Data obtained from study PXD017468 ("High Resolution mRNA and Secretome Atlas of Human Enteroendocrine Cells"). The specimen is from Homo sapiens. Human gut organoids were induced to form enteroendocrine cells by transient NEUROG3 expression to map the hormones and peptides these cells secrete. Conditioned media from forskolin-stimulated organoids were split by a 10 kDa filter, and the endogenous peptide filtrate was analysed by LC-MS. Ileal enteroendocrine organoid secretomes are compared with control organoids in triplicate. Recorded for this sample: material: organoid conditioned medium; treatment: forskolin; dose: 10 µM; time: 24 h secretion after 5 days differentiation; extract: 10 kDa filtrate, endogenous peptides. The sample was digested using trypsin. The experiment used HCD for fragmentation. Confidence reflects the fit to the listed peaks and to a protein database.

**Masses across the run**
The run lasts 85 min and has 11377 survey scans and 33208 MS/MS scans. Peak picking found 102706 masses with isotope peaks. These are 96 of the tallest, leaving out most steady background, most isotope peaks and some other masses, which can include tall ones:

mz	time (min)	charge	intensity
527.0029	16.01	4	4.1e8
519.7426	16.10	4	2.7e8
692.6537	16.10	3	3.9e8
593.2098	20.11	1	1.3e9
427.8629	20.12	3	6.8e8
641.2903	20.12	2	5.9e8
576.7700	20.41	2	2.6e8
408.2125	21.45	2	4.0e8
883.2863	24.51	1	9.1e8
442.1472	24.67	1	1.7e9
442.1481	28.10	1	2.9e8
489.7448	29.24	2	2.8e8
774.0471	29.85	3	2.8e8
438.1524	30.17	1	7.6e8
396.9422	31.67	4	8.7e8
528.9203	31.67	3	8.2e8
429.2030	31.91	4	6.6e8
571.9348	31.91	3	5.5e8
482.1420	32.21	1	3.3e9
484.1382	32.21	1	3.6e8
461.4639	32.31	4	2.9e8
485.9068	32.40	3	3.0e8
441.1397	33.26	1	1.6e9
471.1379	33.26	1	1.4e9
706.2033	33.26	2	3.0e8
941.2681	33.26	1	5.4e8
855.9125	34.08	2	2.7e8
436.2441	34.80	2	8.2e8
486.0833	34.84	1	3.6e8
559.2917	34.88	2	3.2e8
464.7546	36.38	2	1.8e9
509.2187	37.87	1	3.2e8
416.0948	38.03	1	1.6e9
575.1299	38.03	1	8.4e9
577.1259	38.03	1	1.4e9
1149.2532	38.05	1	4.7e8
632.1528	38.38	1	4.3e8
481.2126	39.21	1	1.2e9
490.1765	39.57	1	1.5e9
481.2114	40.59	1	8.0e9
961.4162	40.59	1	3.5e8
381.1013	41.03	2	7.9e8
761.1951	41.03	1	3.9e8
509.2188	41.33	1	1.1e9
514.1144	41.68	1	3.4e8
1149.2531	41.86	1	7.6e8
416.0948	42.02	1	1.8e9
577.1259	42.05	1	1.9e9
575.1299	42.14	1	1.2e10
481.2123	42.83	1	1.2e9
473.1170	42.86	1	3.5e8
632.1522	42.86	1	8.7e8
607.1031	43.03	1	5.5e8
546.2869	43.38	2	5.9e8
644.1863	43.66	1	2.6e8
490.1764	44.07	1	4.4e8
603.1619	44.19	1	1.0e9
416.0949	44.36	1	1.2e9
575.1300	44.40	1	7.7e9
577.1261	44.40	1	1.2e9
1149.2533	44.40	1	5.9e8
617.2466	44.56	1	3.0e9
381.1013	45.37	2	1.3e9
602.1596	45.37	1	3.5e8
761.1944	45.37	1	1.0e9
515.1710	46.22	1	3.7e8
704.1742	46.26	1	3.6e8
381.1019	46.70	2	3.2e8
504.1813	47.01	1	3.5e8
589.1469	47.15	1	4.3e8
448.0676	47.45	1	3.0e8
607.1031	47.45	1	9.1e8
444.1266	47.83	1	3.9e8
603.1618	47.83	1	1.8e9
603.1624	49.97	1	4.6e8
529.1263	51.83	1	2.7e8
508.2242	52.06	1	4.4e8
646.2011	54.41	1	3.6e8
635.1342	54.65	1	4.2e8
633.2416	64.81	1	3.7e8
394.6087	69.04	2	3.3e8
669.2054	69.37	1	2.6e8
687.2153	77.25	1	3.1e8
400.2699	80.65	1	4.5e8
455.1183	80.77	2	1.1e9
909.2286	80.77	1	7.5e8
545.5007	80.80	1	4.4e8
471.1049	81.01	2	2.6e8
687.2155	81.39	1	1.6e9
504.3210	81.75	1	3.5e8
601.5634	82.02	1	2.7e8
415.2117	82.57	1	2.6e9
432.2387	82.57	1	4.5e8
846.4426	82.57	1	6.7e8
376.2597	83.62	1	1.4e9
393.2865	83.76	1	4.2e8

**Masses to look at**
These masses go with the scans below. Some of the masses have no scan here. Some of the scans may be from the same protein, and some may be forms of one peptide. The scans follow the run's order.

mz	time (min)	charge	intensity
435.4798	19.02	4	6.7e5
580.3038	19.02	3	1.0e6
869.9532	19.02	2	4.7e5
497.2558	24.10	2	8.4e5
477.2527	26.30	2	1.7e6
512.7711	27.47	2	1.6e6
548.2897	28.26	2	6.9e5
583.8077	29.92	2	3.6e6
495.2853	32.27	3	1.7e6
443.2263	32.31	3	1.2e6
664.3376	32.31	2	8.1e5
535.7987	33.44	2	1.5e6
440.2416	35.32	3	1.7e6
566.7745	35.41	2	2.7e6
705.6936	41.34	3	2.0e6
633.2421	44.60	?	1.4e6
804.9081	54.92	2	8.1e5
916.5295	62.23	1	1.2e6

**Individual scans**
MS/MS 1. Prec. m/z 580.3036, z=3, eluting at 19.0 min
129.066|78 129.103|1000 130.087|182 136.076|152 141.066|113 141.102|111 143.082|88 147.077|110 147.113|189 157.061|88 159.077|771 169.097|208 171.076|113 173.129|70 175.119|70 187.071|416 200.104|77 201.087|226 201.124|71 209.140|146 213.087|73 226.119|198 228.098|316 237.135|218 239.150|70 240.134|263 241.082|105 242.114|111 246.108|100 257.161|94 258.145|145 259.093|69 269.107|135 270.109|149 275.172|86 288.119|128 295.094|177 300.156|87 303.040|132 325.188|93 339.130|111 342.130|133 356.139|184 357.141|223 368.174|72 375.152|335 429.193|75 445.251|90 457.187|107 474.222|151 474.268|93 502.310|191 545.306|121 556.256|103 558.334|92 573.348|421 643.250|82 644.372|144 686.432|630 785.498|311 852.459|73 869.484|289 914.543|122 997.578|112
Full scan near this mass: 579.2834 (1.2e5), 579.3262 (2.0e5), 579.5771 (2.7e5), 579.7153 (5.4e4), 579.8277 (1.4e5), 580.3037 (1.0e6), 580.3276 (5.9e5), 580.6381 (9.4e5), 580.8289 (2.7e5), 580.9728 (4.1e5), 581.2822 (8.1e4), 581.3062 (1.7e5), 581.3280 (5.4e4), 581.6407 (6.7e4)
Peak annotations: 129.103 = y_1-H2O | 159.077 = a_2 | 187.071 = b_2 | 375.152 = b_4 | 869.484 = y_8 | 357.141 = b_4-H2O | 147.113 = y_1 | 356.139 = int. SMH | 130.087 = y_1-NH3 | 270.109 = b_3-H2O | 258.145 = y_2-NH3 | 644.372 = y_6 | 288.119 = b_3 | 545.306 = y_5 | 997.578 = y_9 | 457.187 = int. TSMH | 257.161 = y_2-H2O | 474.268 = y_4 | 325.188 = int. PQV | 275.172 = y_2 | 643.250 = b_6 | 852.459 = y_8-NH3 | 368.174 = int. MHV
Leading candidate: DATSMHVKPQVAAQQK (prob. 99%)
Source protein: Villin-1 (VIL1, P09327)

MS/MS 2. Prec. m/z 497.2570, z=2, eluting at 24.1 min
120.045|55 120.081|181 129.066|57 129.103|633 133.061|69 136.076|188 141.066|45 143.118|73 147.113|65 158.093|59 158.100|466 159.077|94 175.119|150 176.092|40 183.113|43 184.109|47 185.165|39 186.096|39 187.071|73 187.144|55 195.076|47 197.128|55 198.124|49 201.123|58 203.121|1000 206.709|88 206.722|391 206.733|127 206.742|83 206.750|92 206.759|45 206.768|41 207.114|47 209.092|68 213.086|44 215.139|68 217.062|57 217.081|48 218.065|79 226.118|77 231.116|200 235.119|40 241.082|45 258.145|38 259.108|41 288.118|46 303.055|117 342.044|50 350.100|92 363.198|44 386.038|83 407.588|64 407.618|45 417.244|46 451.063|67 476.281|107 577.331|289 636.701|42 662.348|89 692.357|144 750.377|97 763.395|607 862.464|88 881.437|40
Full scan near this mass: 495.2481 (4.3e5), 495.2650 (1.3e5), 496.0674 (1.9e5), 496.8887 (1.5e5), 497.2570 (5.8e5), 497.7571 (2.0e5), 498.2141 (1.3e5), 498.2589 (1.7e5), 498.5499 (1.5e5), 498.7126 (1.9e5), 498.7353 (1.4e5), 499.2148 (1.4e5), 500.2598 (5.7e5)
Peak annotations: 203.121 = a_2 | 763.395 = y_7 | 577.331 = y_5 | 231.116 = b_2 | 692.357 = y_6 | 476.281 = y_4 | 862.464 = y_8 | 288.118 = int. ADT | 363.198 = y_3
Leading candidate: MVADTISRT (prob. 99%)
Source protein: Villin-1 (VIL1, P09327)

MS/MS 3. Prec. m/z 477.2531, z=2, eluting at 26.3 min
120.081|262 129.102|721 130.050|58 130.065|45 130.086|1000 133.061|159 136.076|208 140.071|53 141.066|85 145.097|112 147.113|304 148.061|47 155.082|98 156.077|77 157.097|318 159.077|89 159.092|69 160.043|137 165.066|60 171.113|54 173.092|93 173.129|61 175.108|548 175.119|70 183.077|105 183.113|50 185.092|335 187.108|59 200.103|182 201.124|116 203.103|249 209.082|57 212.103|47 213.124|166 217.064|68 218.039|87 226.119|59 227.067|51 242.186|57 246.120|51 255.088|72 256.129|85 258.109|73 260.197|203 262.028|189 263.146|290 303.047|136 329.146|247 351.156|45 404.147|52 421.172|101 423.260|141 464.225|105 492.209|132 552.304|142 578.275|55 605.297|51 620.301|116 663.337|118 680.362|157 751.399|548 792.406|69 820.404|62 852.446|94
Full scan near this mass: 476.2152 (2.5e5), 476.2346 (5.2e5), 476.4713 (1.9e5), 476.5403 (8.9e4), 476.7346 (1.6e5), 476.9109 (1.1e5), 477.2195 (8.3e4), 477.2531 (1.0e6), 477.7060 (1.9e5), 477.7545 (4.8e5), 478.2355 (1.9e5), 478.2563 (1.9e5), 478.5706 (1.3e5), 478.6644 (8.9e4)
Peak annotations: 130.086 = y_1-NH3 | 129.102 = y_1-H2O | 175.108 = a_2 | 751.399 = y_6 | 185.092 = b_2-H2O | 147.113 = y_1 | 203.103 = b_2 | 329.146 = int. AQE | 136.076 = imm Y | 260.197 = y_2 | 200.103 = int. AQ | 680.362 = y_5 | 552.304 = y_4 | 423.260 = y_3 | 492.209 = int. AQEY | 663.337 = y_5-NH3 | 145.097 = int. TA-CO | 421.172 = int. QEY | 155.082 = int. TA-H2O | 852.446 = y_7 | 173.092 = int. TA | 256.129 = b_3-H2O | 258.109 = int. QE | 242.186 = y_2-H2O
Leading candidate: TTAQEYLK (prob. 99%)
Source protein: Villin-1 (VIL1, P09327)

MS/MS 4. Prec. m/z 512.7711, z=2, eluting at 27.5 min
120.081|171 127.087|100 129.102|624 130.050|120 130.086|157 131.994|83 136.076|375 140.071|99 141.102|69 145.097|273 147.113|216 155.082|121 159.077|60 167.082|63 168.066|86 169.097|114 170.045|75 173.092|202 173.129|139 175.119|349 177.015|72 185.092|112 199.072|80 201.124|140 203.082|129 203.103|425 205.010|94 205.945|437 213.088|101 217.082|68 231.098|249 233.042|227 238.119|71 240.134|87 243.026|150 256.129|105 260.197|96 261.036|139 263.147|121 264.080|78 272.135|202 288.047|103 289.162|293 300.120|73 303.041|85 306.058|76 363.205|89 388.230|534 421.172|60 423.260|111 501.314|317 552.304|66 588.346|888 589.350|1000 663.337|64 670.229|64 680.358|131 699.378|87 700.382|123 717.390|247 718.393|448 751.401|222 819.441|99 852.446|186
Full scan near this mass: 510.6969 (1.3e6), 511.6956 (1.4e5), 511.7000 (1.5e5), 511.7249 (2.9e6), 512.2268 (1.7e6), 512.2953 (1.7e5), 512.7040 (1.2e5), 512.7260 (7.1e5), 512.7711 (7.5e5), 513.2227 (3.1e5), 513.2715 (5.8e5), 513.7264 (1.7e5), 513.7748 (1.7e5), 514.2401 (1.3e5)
Relative to scan 3, this peptide measures about 71.04 Da heavier. Recurring here: scan 3's y_1, y_2, y_3, y_4, y_5, y_6 and y_7.
Peak annotations: 129.102 = y_1-H2O | 136.076 = imm Y | 145.097 = a_2 | 751.401 = y_6 | 147.113 = y_1 | 173.092 = b_2 | 852.446 = y_7 | 130.086 = y_1-NH3 | 680.358 = y_5 | 155.082 = b_2-H2O | 423.260 = y_3 | 256.129 = b_3-H2O | 260.197 = y_2 | 552.304 = y_4 | 663.337 = y_5-NH3
Leading candidate: ATTAQEYLK (prob. 99%)
Source protein: Villin-1 (VIL1, P09327)

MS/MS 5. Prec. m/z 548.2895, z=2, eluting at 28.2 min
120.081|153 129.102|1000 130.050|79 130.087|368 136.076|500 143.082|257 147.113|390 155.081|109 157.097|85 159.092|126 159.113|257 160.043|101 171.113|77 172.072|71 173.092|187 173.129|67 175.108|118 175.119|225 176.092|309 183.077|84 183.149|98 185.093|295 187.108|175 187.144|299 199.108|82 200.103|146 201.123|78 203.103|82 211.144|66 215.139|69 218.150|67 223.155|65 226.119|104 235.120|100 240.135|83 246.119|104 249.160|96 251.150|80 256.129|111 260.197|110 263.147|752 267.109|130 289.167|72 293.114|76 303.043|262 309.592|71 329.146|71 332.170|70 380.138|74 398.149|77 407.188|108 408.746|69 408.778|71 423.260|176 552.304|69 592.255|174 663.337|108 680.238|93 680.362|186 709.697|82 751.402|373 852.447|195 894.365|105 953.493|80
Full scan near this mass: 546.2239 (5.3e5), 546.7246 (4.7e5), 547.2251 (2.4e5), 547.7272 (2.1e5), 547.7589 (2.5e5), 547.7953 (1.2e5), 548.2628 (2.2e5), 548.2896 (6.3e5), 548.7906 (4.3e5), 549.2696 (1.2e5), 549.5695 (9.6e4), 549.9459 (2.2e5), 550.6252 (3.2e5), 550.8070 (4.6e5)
Compared with scan 4, this peptide measures about 71.04 Da heavier. The peaks in common include scan 4's y_1, y_2, y_3, y_4, y_5, y_6 and y_7.
Peak annotations: 129.102 = y_1-H2O | 136.076 = imm Y | 147.113 = y_1 | 751.402 = y_6 | 130.087 = y_1-NH3 | 143.082 = b_2 | 852.447 = y_7 | 680.362 = y_5 | 423.260 = y_3 | 260.197 = y_2 | 663.337 = y_5-NH3 | 226.119 = b_3-H2O | 953.493 = y_8 | 329.146 = int. AQE | 332.170 = y_5-NH3++ | 552.304 = y_4
Leading candidate: AATTAQEYLK (prob. 99%)
Source protein: Villin-1 (VIL1, P09327)

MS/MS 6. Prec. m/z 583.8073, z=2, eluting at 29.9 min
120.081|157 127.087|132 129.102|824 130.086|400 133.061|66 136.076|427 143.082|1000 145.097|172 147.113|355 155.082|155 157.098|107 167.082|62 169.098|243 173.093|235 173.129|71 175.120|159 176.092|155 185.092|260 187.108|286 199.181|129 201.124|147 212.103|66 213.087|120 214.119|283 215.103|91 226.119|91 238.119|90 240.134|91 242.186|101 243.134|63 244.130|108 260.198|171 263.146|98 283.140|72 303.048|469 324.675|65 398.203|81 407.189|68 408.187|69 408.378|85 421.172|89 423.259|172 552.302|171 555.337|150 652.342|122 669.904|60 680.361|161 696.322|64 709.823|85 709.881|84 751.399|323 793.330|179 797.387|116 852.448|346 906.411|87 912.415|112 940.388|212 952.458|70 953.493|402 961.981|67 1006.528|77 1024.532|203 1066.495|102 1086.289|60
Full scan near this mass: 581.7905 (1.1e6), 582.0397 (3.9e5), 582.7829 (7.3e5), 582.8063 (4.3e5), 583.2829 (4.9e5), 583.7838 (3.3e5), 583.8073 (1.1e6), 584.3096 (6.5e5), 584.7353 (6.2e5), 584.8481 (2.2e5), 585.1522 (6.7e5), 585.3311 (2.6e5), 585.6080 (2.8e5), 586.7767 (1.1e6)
Relative to scan 5, this peptide measures about 71.04 Da heavier. Recurring here: that scan's y_1, y_2, y_3, y_4, y_5, y_6, y_7 and y_8.
Peak annotations: 143.082 = b_2 | 129.102 = y_1-H2O | 136.076 = imm Y | 953.493 = y_8 | 130.086 = y_1-NH3 | 147.113 = y_1 | 852.448 = y_7 | 751.399 = y_6 | 214.119 = b_3 | 173.093 = int. AT | 1024.532 = y_9 | 145.097 = int. AT-CO | 423.259 = y_3 | 260.198 = y_2 | 552.302 = y_4 | 680.361 = y_5 | 155.082 = int. AT-H2O | 244.130 = int. AAT | 242.186 = y_2-H2O | 226.119 = int. AAT-H2O | 421.172 = int. QEY | 398.203 = b_5-H2O | 1006.528 = y_9-H2O
Leading candidate: AAATTAQEYLK (prob. 99%)
Source protein: Villin-1 (VIL1, P09327)

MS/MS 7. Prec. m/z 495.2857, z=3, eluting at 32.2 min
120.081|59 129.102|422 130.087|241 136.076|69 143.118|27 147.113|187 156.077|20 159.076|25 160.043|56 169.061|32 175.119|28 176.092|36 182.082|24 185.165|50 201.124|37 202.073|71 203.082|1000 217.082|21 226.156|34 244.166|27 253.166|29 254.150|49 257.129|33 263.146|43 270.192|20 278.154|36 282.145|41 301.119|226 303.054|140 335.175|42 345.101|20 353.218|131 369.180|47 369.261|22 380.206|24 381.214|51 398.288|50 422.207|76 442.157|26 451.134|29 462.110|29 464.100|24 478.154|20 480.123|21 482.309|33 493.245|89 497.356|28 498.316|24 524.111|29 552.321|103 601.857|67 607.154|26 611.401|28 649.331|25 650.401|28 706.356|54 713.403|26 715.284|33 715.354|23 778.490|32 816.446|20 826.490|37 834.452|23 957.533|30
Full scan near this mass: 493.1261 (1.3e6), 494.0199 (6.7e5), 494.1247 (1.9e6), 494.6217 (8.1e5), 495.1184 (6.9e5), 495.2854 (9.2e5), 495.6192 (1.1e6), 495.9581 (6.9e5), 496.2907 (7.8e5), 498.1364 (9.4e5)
Peak annotations: 129.102 = y_1-H2O | 130.087 = y_1-NH3 | 147.113 = y_1 | 353.218 = a_4 | 552.321 = y_11++ | 493.245 = y_5 | 422.207 = y_4 | 601.857 = y_12++ | 706.356 = y_8 | 381.214 = b_4 | 398.288 = int. IRK | 254.150 = a_3 | 335.175 = y_3 | 282.145 = b_3 | 278.154 = y_2 | 169.061 = b_2 | 778.490 = b_7 | 650.401 = b_6 | 497.356 = int. VIRK | 649.331 = y_7 | 834.452 = y_9 | 369.261 = int. VIR | 816.446 = y_9-H2O
Leading candidate: [-17.0265]-QGLVIRKGGVASGMK (prob. 99%)
Source protein: Villin-1 (VIL1, P09327)

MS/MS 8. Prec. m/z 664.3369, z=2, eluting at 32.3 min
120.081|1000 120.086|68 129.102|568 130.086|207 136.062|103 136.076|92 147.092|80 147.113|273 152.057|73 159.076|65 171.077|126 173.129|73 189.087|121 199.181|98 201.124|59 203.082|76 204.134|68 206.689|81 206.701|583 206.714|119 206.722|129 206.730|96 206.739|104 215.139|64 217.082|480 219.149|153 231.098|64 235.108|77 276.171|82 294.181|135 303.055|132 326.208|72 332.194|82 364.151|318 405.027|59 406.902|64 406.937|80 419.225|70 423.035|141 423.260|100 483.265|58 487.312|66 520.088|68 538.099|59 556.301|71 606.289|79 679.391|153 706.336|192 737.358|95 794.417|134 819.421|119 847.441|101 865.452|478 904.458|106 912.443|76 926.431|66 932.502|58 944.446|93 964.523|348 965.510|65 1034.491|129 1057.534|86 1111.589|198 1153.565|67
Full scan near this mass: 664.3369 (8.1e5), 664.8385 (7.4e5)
Peak annotations: 120.081 = imm F | 129.102 = y_1-H2O | 217.082 = b_2 | 865.452 = y_8 | 964.523 = y_9 | 364.151 = b_3 | 147.113 = y_1 | 130.086 = y_1-NH3 | 1111.589 = y_10 | 679.391 = y_6 | 294.181 = y_2 | 794.417 = y_7 | 1034.491 = b_10 | 189.087 = a_2 | 847.441 = y_8-H2O | 276.171 = y_2-H2O | 556.301 = y_10++ | 159.076 = int. GT
Leading candidate: TDFVADRAGTFK (prob. 99%)
Source protein: Isocitrate dehydrogenase [NADP], mitochondrial (IDH2, P48735)

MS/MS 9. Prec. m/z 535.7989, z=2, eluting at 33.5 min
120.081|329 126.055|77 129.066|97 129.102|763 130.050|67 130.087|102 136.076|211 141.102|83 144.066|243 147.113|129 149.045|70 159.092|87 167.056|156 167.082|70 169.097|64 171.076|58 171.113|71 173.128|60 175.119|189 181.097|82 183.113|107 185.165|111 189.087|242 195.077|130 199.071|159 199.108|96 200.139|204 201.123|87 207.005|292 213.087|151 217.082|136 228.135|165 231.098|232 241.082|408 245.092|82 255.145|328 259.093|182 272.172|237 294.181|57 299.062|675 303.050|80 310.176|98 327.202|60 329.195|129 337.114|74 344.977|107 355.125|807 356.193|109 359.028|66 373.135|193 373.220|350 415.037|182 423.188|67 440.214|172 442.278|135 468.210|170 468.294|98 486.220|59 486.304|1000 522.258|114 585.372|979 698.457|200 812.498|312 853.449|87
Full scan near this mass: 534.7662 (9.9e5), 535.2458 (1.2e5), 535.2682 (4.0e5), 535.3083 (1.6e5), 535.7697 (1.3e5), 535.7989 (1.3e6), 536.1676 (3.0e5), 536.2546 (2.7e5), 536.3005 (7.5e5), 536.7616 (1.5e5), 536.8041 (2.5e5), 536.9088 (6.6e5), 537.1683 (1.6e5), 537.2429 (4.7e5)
Peak annotations: 486.304 = y_4 | 585.372 = y_5 | 355.125 = b_3-H2O | 241.082 = b_2-H2O | 373.220 = y_3 | 255.145 = y_2-NH3 | 812.498 = y_7 | 272.172 = y_2 | 231.098 = a_2 | 200.139 = int. NL-CO | 698.457 = y_6 | 373.135 = b_3 | 175.119 = y_1 | 259.093 = b_2 | 468.210 = b_4-H2O | 228.135 = int. NL | 356.193 = y_3-NH3 | 468.294 = y_4-H2O | 199.108 = int. TP | 181.097 = int. TP-H2O | 171.113 = int. TP-CO | 327.202 = int. NLV | 486.220 = b_4
Leading candidate: EENLVITPR (prob. 99%)
Source protein: Villin-1 (VIL1, P09327)

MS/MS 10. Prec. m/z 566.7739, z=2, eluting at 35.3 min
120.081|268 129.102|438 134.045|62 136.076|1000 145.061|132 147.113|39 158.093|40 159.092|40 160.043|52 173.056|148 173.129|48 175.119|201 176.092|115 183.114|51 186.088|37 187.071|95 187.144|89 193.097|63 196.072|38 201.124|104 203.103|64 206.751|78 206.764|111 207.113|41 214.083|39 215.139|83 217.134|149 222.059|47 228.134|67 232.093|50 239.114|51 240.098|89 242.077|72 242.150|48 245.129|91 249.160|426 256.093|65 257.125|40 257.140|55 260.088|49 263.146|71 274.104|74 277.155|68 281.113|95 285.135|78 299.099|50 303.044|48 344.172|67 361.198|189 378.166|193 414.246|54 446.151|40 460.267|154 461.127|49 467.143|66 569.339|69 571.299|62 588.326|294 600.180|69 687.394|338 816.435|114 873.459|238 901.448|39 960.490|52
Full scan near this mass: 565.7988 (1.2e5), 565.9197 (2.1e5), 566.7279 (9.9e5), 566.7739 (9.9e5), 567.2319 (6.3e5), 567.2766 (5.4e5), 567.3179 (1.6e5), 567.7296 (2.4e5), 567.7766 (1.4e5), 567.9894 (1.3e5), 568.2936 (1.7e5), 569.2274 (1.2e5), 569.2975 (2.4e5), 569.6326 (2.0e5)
Peak annotations: 687.394 = y_5 | 588.326 = y_4 | 873.459 = y_7 | 175.119 = y_1 | 361.198 = y_2 | 460.267 = y_3 | 173.056 = b_2 | 145.061 = a_2 | 816.435 = y_6 | 274.104 = int. SGE | 242.077 = b_3-H2O | 344.172 = y_2-NH3 | 256.093 = int. SGE-H2O | 571.299 = y_4-NH3 | 960.490 = y_8 | 299.099 = b_4-H2O | 232.093 = a_3 | 260.088 = b_3 | 159.092 = imm W | 446.151 = b_5 | 158.093 = y_1-NH3
Leading candidate: DGSGEVQVWR (prob. 99%)
Source protein: Villin-1 (VIL1, P09327)

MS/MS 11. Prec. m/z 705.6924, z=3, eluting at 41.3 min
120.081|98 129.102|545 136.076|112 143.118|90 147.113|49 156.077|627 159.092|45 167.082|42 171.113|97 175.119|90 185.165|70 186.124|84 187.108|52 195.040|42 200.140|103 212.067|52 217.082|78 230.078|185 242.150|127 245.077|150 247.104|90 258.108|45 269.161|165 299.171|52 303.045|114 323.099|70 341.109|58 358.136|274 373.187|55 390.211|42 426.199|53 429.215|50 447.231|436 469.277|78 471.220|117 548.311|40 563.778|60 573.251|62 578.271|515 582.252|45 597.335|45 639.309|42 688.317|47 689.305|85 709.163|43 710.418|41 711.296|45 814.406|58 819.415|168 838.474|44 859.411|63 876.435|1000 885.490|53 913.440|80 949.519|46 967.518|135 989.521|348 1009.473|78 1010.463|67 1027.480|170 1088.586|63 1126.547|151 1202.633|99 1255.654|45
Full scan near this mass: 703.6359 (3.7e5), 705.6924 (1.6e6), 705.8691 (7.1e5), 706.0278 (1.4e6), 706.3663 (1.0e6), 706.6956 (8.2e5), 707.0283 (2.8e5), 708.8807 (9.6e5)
Peak annotations: 876.435 = y_8 | 578.271 = y_5 | 447.231 = y_4 | 989.521 = y_9 | 358.136 = b_3 | 230.078 = b_2 | 1027.480 = b_9 | 819.415 = y_7 | 1126.547 = b_10 | 242.150 = int. QL | 471.220 = b_4 | 1202.633 = y_11 | 171.113 = int. IG | 175.119 = y_1 | 143.118 = int. IG-CO | 689.305 = y_6-NH3 | 186.124 = int. GK | 913.440 = b_8 | 1009.473 = b_9-H2O | 1010.463 = b_9-NH3 | 1088.586 = y_10 | 859.411 = y_8-NH3 | 563.778 = b_10++ | 341.109 = b_3-NH3 | 373.187 = y_3-NH3 | 212.067 = b_2-H2O | 299.171 = int. GLQ | 688.317 = y_6-H2O | 258.108 = int. QE | 711.296 = b_6-NH3 | 582.252 = b_5-NH3 | 390.211 = y_3
Leading candidate: DNQLQEGKNVIGLQMGTNR (prob. 99%)
Source protein: Transgelin-2 (TAGLN2, P37802)

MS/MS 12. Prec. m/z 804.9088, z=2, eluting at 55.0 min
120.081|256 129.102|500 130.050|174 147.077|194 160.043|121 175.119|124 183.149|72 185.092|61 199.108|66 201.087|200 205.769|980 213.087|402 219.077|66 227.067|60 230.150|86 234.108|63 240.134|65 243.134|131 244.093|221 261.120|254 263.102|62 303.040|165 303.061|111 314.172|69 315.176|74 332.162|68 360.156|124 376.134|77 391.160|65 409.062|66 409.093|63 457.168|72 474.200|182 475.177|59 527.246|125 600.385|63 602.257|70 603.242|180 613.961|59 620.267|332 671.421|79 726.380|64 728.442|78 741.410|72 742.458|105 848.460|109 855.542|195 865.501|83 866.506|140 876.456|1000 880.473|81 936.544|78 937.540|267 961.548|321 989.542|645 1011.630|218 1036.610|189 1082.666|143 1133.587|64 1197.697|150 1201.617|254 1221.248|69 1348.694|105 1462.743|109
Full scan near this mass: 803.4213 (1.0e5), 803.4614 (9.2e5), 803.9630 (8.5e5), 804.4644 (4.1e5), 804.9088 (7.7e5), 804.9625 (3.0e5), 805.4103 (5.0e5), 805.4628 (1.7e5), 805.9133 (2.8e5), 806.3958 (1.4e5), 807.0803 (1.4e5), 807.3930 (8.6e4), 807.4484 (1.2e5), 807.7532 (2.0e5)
Peak annotations: 876.456 = b_8 | 989.542 = b_9 | 620.267 = y_5 | 961.548 = a_9 | 120.081 = imm F | 1201.617 = b_11 | 261.120 = y_2 | 244.093 = y_2-NH3 | 147.077 = y_1 | 474.200 = int. PDFN | 603.242 = y_5-NH3 | 130.050 = y_1-NH3 | 360.156 = int. PDF | 1462.743 = b_13 | 848.460 = a_8 | 1348.694 = b_12 | 315.176 = b_3 | 602.257 = y_5-H2O | 391.160 = y_3-NH3
Leading candidate: TGRFLATEIPDFNQ (prob. 90%)
Source protein: Villin-1 (VIL1, P09327)

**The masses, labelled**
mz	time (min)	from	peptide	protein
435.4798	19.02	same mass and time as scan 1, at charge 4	DATSMHVKPQVAAQQK	VIL1
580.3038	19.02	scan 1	DATSMHVKPQVAAQQK	VIL1
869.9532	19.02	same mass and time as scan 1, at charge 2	DATSMHVKPQVAAQQK	VIL1
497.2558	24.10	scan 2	MVADTISRT	VIL1
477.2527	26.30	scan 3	TTAQEYLK	VIL1
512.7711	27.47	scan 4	ATTAQEYLK	VIL1
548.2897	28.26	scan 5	AATTAQEYLK	VIL1
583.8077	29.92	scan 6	AAATTAQEYLK	VIL1
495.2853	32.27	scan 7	[-17.0265]-QGLVIRKGGVASGMK	VIL1
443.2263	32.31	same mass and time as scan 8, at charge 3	TDFVADRAGTFK	IDH2
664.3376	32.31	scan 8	TDFVADRAGTFK	IDH2
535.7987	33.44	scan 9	EENLVITPR	VIL1
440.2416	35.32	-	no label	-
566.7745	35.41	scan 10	DGSGEVQVWR	VIL1
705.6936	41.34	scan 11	DNQLQEGKNVIGLQMGTNR	TAGLN2
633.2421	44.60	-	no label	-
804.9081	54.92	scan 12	TGRFLATEIPDFNQ	VIL1
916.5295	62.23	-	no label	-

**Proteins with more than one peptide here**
- Scans 1, 2, 3, 4, 5, 6, 7, 9, 10 and 12: 10 peptides of Villin-1 (VIL1, P09327). These scans cover residues 113-127, 376-391, 395-404, 572-580, 612-620, 628-641 and 673-683 of its 827 residues.